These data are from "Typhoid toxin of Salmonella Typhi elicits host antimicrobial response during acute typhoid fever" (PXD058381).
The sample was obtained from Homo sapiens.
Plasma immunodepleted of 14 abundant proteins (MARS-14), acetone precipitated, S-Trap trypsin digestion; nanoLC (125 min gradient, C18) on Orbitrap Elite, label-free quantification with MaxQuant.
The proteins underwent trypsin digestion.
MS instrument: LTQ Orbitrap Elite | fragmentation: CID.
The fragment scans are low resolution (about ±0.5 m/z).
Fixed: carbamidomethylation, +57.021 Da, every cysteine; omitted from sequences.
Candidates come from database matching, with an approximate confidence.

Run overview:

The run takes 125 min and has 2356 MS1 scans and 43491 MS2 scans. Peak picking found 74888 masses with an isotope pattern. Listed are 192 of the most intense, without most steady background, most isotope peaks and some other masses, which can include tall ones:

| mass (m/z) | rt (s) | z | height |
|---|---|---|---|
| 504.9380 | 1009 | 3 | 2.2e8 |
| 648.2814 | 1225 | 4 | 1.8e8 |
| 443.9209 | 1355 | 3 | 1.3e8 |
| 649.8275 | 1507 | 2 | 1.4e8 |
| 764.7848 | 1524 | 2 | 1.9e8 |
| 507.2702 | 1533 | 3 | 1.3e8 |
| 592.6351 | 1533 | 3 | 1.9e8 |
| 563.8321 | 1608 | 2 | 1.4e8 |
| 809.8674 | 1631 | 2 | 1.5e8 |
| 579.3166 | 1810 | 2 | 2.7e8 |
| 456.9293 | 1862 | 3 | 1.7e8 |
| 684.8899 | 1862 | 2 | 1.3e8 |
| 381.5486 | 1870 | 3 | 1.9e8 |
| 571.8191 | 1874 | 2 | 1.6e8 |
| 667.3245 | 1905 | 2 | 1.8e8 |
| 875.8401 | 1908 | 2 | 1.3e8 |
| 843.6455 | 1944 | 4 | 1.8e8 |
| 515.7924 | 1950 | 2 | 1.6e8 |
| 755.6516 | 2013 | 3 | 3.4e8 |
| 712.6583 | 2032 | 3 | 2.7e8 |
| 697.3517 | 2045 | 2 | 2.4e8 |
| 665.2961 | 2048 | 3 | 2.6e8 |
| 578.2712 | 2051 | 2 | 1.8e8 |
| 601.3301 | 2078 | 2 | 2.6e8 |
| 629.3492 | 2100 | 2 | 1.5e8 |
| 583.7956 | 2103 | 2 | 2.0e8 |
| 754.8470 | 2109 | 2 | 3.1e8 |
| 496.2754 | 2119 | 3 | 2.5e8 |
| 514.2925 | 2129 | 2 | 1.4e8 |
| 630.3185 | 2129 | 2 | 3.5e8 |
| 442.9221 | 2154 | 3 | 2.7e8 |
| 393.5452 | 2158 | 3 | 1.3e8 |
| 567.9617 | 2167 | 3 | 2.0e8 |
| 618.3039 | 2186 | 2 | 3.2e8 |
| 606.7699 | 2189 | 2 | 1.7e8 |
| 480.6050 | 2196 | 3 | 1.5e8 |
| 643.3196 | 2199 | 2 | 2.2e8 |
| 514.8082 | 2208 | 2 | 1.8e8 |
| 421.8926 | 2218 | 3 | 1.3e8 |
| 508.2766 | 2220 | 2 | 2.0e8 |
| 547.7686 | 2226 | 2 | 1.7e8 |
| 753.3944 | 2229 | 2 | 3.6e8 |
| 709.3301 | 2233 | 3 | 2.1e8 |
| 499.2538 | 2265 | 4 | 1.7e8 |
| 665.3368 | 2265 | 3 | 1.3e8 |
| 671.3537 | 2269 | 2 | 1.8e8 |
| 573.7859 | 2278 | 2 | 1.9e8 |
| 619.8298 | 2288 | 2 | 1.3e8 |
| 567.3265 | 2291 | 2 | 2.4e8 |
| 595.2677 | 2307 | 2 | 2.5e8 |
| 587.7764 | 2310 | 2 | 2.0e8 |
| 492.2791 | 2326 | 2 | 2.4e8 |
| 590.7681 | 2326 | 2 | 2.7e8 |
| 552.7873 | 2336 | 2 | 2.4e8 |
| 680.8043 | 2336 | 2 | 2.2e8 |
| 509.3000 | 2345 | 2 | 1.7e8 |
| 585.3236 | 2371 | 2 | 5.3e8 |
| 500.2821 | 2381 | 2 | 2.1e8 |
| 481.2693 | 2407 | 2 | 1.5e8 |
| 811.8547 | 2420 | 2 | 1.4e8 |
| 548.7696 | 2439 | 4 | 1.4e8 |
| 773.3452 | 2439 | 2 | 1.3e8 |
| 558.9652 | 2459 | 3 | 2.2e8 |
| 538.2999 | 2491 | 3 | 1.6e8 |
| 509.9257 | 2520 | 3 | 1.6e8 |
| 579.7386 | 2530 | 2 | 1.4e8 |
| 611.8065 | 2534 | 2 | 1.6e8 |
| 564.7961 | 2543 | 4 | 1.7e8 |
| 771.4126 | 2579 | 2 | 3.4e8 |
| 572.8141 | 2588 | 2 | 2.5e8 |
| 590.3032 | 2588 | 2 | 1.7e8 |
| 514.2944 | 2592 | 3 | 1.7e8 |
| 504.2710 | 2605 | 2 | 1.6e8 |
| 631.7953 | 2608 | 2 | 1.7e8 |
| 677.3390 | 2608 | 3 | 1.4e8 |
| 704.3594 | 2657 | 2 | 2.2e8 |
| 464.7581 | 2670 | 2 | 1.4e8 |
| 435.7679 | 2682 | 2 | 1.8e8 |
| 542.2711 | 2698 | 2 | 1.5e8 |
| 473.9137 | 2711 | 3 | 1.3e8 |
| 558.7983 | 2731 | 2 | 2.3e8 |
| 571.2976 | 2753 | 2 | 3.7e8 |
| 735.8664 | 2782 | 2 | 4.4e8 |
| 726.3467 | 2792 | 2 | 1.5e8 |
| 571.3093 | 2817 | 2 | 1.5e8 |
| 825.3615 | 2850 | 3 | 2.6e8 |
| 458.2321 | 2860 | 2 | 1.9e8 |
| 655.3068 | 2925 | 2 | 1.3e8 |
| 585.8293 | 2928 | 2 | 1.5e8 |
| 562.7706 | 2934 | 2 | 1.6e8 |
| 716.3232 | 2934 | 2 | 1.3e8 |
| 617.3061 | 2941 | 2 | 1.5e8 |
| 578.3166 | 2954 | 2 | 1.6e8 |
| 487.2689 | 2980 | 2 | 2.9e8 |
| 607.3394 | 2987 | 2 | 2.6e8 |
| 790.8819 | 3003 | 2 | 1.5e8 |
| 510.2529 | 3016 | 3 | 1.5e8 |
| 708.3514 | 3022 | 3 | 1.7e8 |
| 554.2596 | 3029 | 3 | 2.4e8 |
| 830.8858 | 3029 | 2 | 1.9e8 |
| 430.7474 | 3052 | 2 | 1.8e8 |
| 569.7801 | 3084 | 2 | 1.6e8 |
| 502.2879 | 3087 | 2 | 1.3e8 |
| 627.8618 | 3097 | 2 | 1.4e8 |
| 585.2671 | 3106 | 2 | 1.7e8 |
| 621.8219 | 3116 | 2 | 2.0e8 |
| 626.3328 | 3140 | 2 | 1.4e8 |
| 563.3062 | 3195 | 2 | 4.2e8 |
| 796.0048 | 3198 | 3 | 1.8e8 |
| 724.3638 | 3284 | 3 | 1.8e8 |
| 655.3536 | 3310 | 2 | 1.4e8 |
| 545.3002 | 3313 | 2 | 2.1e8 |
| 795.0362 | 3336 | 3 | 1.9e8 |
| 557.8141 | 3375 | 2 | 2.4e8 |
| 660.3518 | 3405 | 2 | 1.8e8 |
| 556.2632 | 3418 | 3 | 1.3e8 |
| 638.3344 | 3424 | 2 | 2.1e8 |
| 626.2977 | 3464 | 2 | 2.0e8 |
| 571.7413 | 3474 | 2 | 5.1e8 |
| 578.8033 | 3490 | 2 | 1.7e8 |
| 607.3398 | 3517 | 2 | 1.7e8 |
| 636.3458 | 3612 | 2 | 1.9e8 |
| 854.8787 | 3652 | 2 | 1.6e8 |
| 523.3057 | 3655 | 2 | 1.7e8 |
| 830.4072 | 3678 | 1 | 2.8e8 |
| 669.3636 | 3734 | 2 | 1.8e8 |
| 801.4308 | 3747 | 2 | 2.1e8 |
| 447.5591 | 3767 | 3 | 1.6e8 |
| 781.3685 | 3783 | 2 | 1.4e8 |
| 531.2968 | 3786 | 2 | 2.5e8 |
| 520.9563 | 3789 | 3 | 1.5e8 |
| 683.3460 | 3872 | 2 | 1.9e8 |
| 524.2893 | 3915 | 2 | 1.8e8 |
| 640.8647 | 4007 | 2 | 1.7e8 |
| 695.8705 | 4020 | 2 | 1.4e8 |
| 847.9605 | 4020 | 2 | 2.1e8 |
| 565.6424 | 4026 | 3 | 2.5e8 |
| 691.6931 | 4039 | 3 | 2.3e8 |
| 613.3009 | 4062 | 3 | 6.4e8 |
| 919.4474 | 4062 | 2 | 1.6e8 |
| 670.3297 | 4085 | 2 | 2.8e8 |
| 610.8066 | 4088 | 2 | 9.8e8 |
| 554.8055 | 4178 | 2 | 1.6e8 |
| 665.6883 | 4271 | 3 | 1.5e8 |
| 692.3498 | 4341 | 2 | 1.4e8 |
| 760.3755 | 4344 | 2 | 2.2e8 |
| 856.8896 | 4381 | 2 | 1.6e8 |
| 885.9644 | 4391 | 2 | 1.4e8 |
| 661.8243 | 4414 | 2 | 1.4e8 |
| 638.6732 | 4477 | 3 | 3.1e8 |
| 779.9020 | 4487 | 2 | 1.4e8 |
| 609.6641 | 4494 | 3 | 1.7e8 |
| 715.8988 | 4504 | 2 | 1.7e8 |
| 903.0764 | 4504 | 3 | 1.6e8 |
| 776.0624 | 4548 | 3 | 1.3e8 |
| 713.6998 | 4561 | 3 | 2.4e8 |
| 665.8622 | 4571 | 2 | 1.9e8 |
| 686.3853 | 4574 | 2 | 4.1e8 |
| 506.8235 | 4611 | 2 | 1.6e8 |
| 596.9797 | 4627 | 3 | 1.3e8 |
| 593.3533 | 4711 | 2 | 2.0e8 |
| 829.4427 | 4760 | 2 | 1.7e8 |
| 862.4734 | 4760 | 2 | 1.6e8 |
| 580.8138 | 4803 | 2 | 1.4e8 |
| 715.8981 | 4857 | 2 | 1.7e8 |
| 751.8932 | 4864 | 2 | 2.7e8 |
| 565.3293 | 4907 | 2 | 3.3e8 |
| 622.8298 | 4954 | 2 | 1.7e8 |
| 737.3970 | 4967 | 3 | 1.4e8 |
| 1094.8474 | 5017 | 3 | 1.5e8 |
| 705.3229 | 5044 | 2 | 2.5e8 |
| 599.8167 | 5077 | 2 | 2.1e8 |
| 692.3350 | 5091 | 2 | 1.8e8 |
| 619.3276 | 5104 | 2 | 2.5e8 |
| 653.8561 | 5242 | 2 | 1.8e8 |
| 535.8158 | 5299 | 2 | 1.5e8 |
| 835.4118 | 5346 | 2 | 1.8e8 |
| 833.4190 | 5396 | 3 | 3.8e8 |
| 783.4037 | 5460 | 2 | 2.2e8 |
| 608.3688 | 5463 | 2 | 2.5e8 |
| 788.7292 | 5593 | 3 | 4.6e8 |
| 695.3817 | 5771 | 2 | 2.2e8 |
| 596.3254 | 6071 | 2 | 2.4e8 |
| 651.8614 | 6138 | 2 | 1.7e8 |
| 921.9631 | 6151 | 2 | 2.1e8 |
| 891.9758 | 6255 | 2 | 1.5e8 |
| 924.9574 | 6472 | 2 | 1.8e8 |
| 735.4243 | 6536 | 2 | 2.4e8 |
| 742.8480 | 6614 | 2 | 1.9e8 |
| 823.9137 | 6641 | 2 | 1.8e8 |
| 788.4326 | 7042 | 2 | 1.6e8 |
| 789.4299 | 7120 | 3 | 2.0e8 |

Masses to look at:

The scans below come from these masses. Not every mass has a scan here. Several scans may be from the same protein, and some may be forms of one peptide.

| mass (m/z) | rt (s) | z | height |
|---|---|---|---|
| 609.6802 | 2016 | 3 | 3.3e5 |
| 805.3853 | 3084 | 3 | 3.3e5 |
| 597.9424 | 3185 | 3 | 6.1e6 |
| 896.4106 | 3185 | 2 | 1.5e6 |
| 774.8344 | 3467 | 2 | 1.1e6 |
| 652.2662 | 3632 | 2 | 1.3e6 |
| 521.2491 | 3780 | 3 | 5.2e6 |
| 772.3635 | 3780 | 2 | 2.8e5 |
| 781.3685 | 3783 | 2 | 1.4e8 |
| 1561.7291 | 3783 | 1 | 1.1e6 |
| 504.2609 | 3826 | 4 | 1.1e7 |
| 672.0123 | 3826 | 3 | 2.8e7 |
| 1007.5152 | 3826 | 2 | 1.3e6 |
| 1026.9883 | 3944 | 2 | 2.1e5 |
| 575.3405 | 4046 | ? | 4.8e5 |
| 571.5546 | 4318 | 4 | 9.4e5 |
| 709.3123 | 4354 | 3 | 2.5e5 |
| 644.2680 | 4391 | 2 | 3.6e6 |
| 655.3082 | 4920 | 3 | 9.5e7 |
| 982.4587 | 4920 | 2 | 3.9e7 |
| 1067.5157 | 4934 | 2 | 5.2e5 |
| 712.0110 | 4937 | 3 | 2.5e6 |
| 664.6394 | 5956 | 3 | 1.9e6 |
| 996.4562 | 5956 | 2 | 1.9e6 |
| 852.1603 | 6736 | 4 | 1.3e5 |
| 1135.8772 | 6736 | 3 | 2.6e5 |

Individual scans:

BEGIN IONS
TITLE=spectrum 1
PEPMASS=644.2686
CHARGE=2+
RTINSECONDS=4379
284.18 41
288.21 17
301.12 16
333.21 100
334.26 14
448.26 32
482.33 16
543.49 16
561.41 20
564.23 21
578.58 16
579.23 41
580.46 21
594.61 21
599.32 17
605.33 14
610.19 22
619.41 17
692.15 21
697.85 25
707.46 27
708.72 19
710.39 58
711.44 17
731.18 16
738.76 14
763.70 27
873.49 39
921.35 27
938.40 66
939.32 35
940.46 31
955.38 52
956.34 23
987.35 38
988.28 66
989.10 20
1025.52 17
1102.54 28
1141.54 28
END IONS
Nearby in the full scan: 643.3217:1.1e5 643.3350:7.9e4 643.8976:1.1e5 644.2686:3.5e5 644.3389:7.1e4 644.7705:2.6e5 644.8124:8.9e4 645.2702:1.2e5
Putative peptide: WNNYMMDWK
How sure: confident, 99%
Protein: Cholinesterase (BCHE, P06276)
Assignments:
  333.21 y2
  448.26 y3
  579.23 y4
  710.39 y5
  873.49 y6
  987.35 y7
  301.12 b2
  955.38 b7
  1141.54 b8
  284.18 b2-NH3
  938.40 b7-NH3
  561.41 y4-H2O or b4-NH3
  692.15 b5-NH3 or y5-H2O
  711.44 y5 isotope
  939.32 b7-NH3 isotope
  956.34 b7 isotope

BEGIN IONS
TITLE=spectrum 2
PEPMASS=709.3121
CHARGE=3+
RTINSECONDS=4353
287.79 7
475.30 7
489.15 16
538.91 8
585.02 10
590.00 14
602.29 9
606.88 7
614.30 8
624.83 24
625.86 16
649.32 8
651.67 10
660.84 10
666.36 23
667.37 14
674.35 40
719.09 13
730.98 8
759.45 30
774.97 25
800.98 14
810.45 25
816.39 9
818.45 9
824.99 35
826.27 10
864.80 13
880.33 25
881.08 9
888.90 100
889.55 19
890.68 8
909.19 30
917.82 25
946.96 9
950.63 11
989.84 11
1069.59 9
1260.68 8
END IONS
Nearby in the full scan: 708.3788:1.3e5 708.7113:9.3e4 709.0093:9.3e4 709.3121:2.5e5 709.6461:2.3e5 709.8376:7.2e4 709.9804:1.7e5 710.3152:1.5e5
Putative peptide: WYQMGIVSWGEGCD[Dehydrated]RDGK
How sure: possible, 45%
Runners-up: WYQMGIVS[Dehydrated]WGEGCDRDGK (unlikely, 25%); WYQMGIVSWGE[Dehydrated]GCDRDGK (unlikely, 10%); WYQMGIVSWGEGCDRD[Dehydrated]GK (unlikely, 10%)
These differ only in where the modification sits.
Protein: Prothrombin (F2, P00734)
Assignments for the first candidate:
  475.30 y4
  624.83 y11^2+
  674.35 y12^2+
  730.98 y13^2+
  759.45 y14^2+
  824.99 y15^2+
  888.90 y16^2+
  666.36 b5
  826.27 b14^2+
  649.32 b5-NH3

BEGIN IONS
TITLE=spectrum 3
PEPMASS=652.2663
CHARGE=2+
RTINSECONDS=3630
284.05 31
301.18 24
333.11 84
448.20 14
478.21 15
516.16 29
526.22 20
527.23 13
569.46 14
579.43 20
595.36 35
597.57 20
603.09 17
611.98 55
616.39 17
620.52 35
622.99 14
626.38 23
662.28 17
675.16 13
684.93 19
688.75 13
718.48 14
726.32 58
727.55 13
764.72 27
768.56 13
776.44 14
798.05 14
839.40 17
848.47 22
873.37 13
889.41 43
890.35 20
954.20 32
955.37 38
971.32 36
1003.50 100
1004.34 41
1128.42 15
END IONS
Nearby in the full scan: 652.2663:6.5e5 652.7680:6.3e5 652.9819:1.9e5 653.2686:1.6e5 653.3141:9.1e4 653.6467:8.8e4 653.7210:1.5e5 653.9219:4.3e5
Compared with scan 1, this peptide measures about 16.00 Da heavier. Recurring here: scan 1's b2, y2, y3 and y4. Shifted by that mass: scan 1's b7 to 971.32, y5 to 726.32, y6 to 889.41, y7 to 1003.50.
Putative peptide: WNNYM[Oxidation]MDWK
How sure: possible, 55%
Runners-up: WNNYMM[Oxidation]DWK (possible, 45%)
These differ only in where the modification sits.
Protein: Cholinesterase (BCHE, P06276)
Assignments for the first candidate:
  333.11 y2
  448.20 y3
  579.43 y4
  726.32 y5
  889.41 y6
  1003.50 y7
  301.18 b2
  971.32 b7
  284.05 b2-NH3
  839.40 b6-NH3
  890.35 y6 isotope
  1004.34 y7 isotope

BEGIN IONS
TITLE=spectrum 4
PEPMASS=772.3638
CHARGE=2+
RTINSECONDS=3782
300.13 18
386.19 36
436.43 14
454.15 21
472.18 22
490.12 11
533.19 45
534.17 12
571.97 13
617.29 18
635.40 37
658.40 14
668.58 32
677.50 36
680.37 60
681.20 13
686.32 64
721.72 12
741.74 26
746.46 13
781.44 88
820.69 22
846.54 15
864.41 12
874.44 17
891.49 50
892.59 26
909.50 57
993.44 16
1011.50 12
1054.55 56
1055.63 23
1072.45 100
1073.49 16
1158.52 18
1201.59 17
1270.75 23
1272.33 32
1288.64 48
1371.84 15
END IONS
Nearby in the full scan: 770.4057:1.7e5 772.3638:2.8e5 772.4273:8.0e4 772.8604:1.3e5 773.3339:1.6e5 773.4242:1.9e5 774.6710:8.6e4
Putative peptide: TAT[Dehydrated]SEYQTFFNPR
How sure: possible, 60%
Runners-up: TATS[Dehydrated]EYQTFFNPR (unlikely, 25%)
These differ only in where the modification sits.
Protein: Prothrombin (F2, P00734)
Assignments for the first candidate:
  386.19 y3
  533.19 y4
  680.37 y5
  781.44 y6
  909.50 y7
  1072.45 y8
  1201.59 y9
  1288.64 y10
  1371.84 y11
  686.32 y11^2+
  721.72 y12^2+
  472.18 b5
  635.40 b6
  864.41 b8
  1011.50 b9
  1158.52 b10
  677.50 y11-H2O^2+
  454.15 b5-H2O
  617.29 b6-H2O
  993.44 b9-H2O
  534.17 y4 isotope
  681.20 y5 isotope
  1073.49 y8 isotope

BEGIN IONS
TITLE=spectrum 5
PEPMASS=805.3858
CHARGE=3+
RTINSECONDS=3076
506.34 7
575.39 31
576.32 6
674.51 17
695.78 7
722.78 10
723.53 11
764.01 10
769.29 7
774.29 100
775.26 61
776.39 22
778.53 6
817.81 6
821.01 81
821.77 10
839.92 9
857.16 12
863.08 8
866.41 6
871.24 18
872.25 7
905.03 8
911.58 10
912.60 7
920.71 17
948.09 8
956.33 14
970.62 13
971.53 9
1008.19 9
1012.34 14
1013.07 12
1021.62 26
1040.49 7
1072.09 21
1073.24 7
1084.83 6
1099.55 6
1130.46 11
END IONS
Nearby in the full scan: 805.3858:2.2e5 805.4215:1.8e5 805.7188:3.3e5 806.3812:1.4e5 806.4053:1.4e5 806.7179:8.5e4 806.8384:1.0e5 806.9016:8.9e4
Putative peptide: RQECSIPVCGQD[Dehydrated]QVTVAMTPR
How sure: probable, 85%
Runners-up: something else (unlikely, 15%)
Protein: Prothrombin (F2, P00734)
Assignments:
  575.39 y5
  674.51 y6
  1099.55 y10
  722.78 y13^2+
  821.01 y15^2+
  774.29 b6
  970.62 b8
  1130.46 b9
  956.33 b17^2+
  1021.62 b18^2+
  1072.09 b19^2+
  911.58 b16-H2O^2+
  871.24 b7 or b15^2+
  920.71 b16^2+ or y17^2+
  576.32 y5 isotope
  971.53 b8 isotope

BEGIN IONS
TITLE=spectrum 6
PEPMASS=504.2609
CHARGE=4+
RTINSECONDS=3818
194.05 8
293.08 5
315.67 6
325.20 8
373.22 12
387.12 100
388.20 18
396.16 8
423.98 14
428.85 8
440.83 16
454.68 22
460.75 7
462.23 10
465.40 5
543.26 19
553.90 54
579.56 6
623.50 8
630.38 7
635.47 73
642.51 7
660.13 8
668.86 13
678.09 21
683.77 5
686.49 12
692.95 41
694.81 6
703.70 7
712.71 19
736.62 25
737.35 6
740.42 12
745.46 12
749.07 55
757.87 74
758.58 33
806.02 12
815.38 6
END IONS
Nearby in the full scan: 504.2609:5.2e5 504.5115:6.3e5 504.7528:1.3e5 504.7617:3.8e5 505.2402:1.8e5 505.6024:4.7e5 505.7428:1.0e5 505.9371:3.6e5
Putative peptide: KPVAFSDYIHPVCLPDR
How sure: confident, 99%
Protein: Prothrombin (F2, P00734)
Assignments:
  387.12 y3
  194.05 y3^2+
  660.13 y5
  428.85 y7^2+
  553.90 y9^2+
  635.47 y10^2+
  423.98 y10^3+
  692.95 y11^2+
  462.23 y11^3+
  736.62 y12^2+
  325.20 b3
  396.16 b4
  543.26 b5
  630.38 b6
  315.67 b6^2+
  745.46 b7
  373.22 b7^2+
  454.68 b8^2+
  678.09 b12^2+
  757.87 b13^2+
  683.77 y11-H2O^2+
  668.86 b12-H2O^2+
  749.07 b13-H2O^2+
  388.20 y3 isotope

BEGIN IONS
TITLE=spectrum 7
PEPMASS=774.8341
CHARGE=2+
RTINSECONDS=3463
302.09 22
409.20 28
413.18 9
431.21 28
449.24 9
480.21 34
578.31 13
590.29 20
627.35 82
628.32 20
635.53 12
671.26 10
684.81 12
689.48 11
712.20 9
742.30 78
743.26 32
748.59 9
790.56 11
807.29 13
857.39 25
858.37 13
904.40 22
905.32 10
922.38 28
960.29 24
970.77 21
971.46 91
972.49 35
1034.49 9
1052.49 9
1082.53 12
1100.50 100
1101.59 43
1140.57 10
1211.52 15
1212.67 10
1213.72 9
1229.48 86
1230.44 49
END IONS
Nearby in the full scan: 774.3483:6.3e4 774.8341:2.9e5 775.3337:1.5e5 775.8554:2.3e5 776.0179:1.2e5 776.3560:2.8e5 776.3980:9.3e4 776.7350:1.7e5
Putative peptide: [Formyl]-YKEENDDFASFR
How sure: likely, 80%
Runners-up: YK[Formyl]EENDDFASFR (unlikely, 10%); something else (unlikely, 10%)
These differ only in where the modification sits.
Protein: Histidine-rich glycoprotein (HRG, P04196)
Assignments for the first candidate:
  409.20 y3
  480.21 y4
  627.35 y5
  742.30 y6
  857.39 y7
  971.46 y8
  1100.50 y9
  1229.48 y10
  449.24 b3
  578.31 b4
  807.29 b6
  922.38 b7
  1140.57 b9
  1082.53 y9-H2O
  1211.52 y10-H2O
  302.09 b2-H2O
  431.21 b3-H2O
  904.40 b7-H2O
  628.32 y5 isotope
  743.26 y6 isotope
  858.37 y7 isotope
  972.49 y8 isotope
  1101.59 y9 isotope
  1212.67 y10-H2O isotope
  1230.44 y10 isotope

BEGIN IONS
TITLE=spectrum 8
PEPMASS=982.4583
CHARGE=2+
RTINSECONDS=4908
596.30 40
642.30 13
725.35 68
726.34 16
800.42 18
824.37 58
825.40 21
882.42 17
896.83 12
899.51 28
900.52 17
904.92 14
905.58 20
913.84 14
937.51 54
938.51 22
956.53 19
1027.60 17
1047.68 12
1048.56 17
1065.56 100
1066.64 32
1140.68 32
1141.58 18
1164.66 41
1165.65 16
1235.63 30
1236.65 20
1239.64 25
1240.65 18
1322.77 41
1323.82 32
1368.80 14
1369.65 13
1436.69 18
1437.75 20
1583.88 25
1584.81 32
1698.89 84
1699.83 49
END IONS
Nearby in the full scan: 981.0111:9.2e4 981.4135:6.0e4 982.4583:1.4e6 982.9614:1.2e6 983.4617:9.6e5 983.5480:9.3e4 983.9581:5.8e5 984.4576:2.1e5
Putative peptide: HQDFNSAVQLVENFCR
How sure: confident, 99%
Protein: Prothrombin (F2, P00734)
Assignments:
  596.30 y4
  725.35 y5
  824.37 y6
  937.51 y7
  1065.56 y8
  1164.66 y9
  1235.63 y10
  1322.77 y11
  1436.69 y12
  1583.88 y13
  1698.89 y14
  913.84 y15^2+
  642.30 b5
  800.42 b7
  899.51 b8
  1027.60 b9
  1140.68 b10
  1239.64 b11
  1368.80 b12
  1048.56 y8-NH3
  904.92 y15-H2O^2+
  882.42 b8-NH3
  726.34 y5 isotope
  825.40 y6 isotope
  900.52 b8 isotope
  938.51 y7 isotope
  1066.64 y8 isotope
  1141.58 b10 isotope
  1165.65 y9 isotope
  1236.65 y10 isotope
  1240.65 b11 isotope
  1323.82 y11 isotope
  1369.65 b12 isotope
  1437.75 y12 isotope
  1699.83 y14 isotope

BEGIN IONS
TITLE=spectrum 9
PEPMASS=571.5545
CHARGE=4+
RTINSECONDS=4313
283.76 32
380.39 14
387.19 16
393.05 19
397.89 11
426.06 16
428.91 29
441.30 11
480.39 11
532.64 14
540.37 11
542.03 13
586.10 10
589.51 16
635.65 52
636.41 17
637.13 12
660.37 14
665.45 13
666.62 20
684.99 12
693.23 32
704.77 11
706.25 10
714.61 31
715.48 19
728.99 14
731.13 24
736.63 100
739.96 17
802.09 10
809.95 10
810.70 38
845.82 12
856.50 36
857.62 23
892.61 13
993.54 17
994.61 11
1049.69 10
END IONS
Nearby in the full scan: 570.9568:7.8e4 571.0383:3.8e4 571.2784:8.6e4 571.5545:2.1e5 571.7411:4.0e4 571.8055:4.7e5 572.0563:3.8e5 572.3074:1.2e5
Compared with scan 6, this peptide measures about 269.17 Da heavier. Shared peaks include scan 6's y3, y5, y7^2+, y10^2+, y11^2+ and y12^2+. Shifted by that mass, divided by the ion's charge: scan 6's b4 to 665.45 (b6 here), b8^2+ to 589.51 (b10^2+ here), b13^2+ to 892.61 (b15^2+ here).
Putative peptide: [Formyl]-LKKPVAFSDYIHPVCLPDR
How sure: likely, 80%
Runners-up: something else (unlikely, 20%)
Protein: Prothrombin (F2, P00734), if the peptide is right
Assignments:
  387.19 y3
  660.37 y5
  856.50 y7
  428.91 y7^2+
  993.54 y8
  635.65 y10^2+
  693.23 y11^2+
  736.63 y12^2+
  809.95 y13^2+
  540.37 y13^3+
  845.82 y14^2+
  665.45 b6
  589.51 b10^2+
  714.61 b12^2+
  892.61 b15^2+
  637.13 b11-H2O^2+
  380.39 y6^2+ or b3-H2O
  857.62 y7 isotope
  994.61 y8 isotope

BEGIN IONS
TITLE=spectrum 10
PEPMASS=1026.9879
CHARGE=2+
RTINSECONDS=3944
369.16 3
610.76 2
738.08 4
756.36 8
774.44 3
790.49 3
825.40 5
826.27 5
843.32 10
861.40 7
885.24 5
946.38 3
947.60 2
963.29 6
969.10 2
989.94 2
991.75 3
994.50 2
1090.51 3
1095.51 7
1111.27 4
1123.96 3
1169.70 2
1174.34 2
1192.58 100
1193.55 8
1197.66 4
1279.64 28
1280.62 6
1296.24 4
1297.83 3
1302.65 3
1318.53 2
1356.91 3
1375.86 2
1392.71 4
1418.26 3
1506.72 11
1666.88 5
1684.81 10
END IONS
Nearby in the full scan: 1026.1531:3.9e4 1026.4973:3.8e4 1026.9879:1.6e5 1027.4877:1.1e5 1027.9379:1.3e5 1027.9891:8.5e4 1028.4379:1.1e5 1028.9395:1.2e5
Putative peptide: SEGSSVNLSPPLEQCVPD[Dehydrated]R
How sure: unlikely, 35%
Runners-up: something else (likely, 65%)
Protein: Prothrombin (F2, P00734), if the peptide is right
Assignments:
  369.16 y3
  1095.51 y9
  1192.58 y10
  1279.64 y11
  1392.71 y12
  1506.72 y13
  774.44 b8
  861.40 b9
  1297.83 b13
  1684.81 b16
  843.32 b9-H2O
  1666.88 b16-H2O
  1193.55 y10 isotope

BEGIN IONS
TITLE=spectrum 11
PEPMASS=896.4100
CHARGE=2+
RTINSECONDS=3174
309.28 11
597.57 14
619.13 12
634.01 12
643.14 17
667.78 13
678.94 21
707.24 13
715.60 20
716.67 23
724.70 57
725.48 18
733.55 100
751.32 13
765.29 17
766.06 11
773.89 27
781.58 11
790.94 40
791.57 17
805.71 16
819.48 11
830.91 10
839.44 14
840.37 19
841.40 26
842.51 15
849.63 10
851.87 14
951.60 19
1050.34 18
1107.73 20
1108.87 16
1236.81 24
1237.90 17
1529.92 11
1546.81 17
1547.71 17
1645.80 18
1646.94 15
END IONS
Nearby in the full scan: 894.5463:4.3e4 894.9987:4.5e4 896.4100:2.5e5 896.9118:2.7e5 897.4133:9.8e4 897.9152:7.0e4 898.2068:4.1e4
Putative peptide: NPDNDERPWCYVVK
How sure: confident, 99%
Protein: Hepatocyte growth factor activator serine protease (HGFAC, Q04756)
Assignments:
  951.60 y7
  1107.73 y8
  1236.81 y9
  619.13 y9^2+
  733.55 y11^2+
  790.94 y12^2+
  839.44 y13^2+
  841.40 b7
  1546.81 b12
  773.89 b12^2+
  1645.80 b13
  309.28 b3-H2O
  724.70 b11^2+ or y11-H2O^2+
  842.51 b7 isotope
  1108.87 y8 isotope
  1237.90 y9 isotope
  1547.71 b12 isotope
  1646.94 b13 isotope

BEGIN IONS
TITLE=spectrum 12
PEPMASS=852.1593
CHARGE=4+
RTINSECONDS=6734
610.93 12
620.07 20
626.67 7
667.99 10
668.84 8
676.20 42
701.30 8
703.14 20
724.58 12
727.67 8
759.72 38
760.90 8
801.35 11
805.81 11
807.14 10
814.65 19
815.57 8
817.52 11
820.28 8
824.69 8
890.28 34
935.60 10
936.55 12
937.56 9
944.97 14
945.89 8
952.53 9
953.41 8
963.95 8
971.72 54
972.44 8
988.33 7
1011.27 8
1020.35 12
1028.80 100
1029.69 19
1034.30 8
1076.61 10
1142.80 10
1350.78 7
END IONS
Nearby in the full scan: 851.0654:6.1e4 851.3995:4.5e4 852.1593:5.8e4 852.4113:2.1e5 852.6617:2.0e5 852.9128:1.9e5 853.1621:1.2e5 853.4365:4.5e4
Putative peptide: FPLYNLGFGNNLNYNFLENM[Oxidation]ALENHGFAR
How sure: probable, 90%
Protein: Inter-alpha-trypsin inhibitor heavy chain H3 (ITIH3, Q06033)
Assignments:
  701.30 y6
  703.14 y12^2+
  759.72 y13^2+
  890.28 y15^2+
  971.72 y16^2+
  1028.80 y17^2+
  952.53 b8
  1350.78 b12
  814.65 b14^2+
  944.97 b16^2+

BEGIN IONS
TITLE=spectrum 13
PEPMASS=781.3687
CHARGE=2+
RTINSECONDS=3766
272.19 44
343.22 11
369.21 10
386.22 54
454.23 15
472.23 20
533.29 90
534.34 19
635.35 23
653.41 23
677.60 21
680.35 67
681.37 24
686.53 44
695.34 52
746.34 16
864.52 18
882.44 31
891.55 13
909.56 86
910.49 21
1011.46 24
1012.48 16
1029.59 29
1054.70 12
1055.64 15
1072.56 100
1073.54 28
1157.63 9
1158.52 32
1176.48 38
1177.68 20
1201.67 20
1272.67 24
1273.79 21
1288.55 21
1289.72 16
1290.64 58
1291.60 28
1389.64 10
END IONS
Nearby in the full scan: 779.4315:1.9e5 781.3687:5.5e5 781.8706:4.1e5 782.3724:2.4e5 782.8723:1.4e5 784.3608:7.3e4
Putative peptide: TATSEYQTFFNPR
How sure: confident, 99%
Protein: Prothrombin (F2, P00734)
Assignments:
  272.19 y2
  386.22 y3
  533.29 y4
  680.35 y5
  909.56 y7
  1072.56 y8
  1201.67 y9
  1288.55 y10
  1389.64 y11
  695.34 y11^2+
  653.41 b6
  882.44 b8
  1029.59 b9
  1176.48 b10
  1290.64 b11
  369.21 y3-NH3
  891.55 y7-H2O
  686.53 y11-H2O^2+
  343.22 b4-H2O
  472.23 b5-H2O
  635.35 b6-H2O
  1011.46 b9-H2O
  1158.52 b10-H2O
  1272.67 b11-H2O
  534.34 y4 isotope
  681.37 y5 isotope
  910.49 y7 isotope
  1073.54 y8 isotope
  1177.68 b10 isotope
  1273.79 b11-H2O isotope
  1289.72 y10 isotope
  1291.60 b11 isotope

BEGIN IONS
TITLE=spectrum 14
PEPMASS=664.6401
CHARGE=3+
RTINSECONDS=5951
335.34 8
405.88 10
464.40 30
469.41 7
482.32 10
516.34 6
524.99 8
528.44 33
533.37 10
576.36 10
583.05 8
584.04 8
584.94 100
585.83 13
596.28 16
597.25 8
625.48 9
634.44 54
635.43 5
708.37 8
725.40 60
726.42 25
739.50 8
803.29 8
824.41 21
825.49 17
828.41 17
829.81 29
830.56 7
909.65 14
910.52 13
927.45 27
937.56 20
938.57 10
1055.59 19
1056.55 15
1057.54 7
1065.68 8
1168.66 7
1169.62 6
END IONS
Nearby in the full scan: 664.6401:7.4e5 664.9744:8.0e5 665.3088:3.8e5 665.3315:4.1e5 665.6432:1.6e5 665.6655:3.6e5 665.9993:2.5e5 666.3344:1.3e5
Relative to scan 8, this peptide measures about 28.00 Da heavier. Recurring here: scan 8's y4, y5, y6, y7 and y8. Shifted by that mass: scan 8's b7 to 828.41, b8 to 927.45, b9 to 1055.59, b10 to 1168.66.
Putative peptide: [Formyl]-HQDFNSAVQLVENFCR
How sure: probable, 85%
Runners-up: something else (unlikely, 15%)
Protein: Prothrombin (F2, P00734)
Assignments:
  335.34 y2
  482.32 y3
  596.28 y4
  725.40 y5
  824.41 y6
  937.56 y7
  469.41 y7^2+
  1065.68 y8
  533.37 y8^2+
  583.05 y9^2+
  828.41 b7
  927.45 b8
  464.40 b8^2+
  1055.59 b9
  528.44 b9^2+
  1168.66 b10
  584.94 b10^2+
  634.44 b11^2+
  829.81 b14^2+
  909.65 b15^2+
  708.37 y5-NH3
  625.48 b11-H2O^2+
  597.25 y4 isotope
  726.42 y5 isotope
  938.57 y7 isotope
  1056.55 b9 isotope
  1169.62 b10 isotope

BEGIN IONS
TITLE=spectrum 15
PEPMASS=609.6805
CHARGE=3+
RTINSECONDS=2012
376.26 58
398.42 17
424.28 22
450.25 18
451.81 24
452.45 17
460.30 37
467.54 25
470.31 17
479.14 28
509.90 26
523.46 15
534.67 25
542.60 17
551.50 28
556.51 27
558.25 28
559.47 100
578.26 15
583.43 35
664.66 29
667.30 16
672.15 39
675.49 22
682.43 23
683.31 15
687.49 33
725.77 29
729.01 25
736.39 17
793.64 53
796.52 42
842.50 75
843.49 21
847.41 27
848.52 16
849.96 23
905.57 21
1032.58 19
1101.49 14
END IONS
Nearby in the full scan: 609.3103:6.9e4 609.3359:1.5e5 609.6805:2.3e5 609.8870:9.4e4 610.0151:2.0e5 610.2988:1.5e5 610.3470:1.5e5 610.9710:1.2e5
Putative peptide: RPSEIVIGQCKVIATR
How sure: confident, 99%
Protein: Histidine-rich glycoprotein (HRG, P04196)
Assignments:
  460.30 y4
  559.47 y5
  687.49 y6
  847.41 y7
  1032.58 y9
  470.31 b4
  583.43 b5
  682.43 b6
  398.42 b7^2+
  675.49 b12-H2O^2+
  848.52 y7 isotope

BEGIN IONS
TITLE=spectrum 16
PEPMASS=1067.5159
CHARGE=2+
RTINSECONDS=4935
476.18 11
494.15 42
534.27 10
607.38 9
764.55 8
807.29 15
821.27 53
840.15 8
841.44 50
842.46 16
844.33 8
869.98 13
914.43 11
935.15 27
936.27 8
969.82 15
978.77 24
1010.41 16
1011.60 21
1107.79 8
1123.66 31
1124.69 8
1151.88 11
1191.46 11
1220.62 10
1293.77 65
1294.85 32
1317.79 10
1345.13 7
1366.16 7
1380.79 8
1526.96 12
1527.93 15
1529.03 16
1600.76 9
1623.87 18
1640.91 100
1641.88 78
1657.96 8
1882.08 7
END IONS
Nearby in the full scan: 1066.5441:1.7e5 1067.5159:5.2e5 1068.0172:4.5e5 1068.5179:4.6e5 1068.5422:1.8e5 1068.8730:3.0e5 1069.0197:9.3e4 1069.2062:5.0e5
Putative peptide: DHSHGPPLPQGPPPLLPMSC
How sure: confident, 99%
Protein: Histidine-rich glycoprotein (HRG, P04196)
Assignments:
  494.15 y4
  607.38 y5
  914.43 y8
  1011.60 y9
  1293.77 y12
  1600.76 y15
  1657.96 y16
  1882.08 y18
  1010.41 y19^2+
  534.27 b5
  841.44 b8
  1123.66 b11
  1220.62 b12
  1317.79 b13
  1527.93 b15
  764.55 b15^2+
  1640.91 b16
  821.27 b16^2+
  935.15 b18^2+
  978.77 b19^2+
  476.18 y4-H2O
  1623.87 b16-NH3
  842.46 b8 isotope
  1124.69 b11 isotope
  1294.85 y12 isotope
  1529.03 b15 isotope
  1641.88 b16 isotope

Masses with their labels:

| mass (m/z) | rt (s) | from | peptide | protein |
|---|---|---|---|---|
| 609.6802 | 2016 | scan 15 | RPSEIVIGQCKVIATR | HRG |
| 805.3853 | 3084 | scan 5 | RQECSIPVCGQD[Dehydrated]QVTVAMTPR | F2 |
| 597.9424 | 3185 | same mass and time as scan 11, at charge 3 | NPDNDERPWCYVVK | HGFAC |
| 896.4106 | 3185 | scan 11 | NPDNDERPWCYVVK | HGFAC |
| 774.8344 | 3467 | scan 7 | [Formyl]-YKEENDDFASFR (site uncertain) | HRG |
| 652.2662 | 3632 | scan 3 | WNNYM[Oxidation]MDWK (site uncertain) | BCHE |
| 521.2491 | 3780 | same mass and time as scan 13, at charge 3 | TATSEYQTFFNPR | F2 |
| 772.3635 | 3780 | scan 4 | TAT[Dehydrated]SEYQTFFNPR (site uncertain) | F2 |
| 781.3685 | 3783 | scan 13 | TATSEYQTFFNPR | F2 |
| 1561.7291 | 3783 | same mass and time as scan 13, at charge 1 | TATSEYQTFFNPR | F2 |
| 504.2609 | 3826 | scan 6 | KPVAFSDYIHPVCLPDR | F2 |
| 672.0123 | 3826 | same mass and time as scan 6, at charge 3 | KPVAFSDYIHPVCLPDR | F2 |
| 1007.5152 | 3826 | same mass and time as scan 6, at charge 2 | KPVAFSDYIHPVCLPDR | F2 |
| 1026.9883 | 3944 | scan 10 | SEGSSVNLSPPLEQCVPD[Dehydrated]R (only a guess) | F2, if the peptide is right |
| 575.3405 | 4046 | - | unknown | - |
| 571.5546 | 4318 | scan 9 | [Formyl]-LKKPVAFSDYIHPVCLPDR (uncertain) | F2, if the peptide is right |
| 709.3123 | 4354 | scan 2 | WYQMGIVSWGEGCD[Dehydrated]RDGK (site uncertain) | F2 |
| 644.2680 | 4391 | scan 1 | WNNYMMDWK | BCHE |
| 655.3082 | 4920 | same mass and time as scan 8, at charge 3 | HQDFNSAVQLVENFCR | F2 |
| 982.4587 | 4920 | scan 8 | HQDFNSAVQLVENFCR | F2 |
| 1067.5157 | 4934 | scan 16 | DHSHGPPLPQGPPPLLPMSC | HRG |
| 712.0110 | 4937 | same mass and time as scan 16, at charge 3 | DHSHGPPLPQGPPPLLPMSC | HRG |
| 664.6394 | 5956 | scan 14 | [Formyl]-HQDFNSAVQLVENFCR | F2 |
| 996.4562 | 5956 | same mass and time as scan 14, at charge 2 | [Formyl]-HQDFNSAVQLVENFCR | F2 |
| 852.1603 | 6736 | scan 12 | FPLYNLGFGNNLNYNFLENM[Oxidation]ALENHGFAR | ITIH3 |
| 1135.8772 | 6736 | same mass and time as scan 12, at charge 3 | FPLYNLGFGNNLNYNFLENM[Oxidation]ALENHGFAR | ITIH3 |

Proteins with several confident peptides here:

- Scans 2, 4, 5, 6, 8, 13 and 14: 5 peptides of Prothrombin (F2, P00734). These scans cover residues 178-198, 248-263, 315-327, 470-486 and 582-599 of its 622 residues. Scans 9 and 10 may belong here too.
- Scans 7, 15 and 16: 3 peptides of Histidine-rich glycoprotein (HRG, P04196). These scans cover residues 96-111, 165-176 and 305-324 of its 525 residues.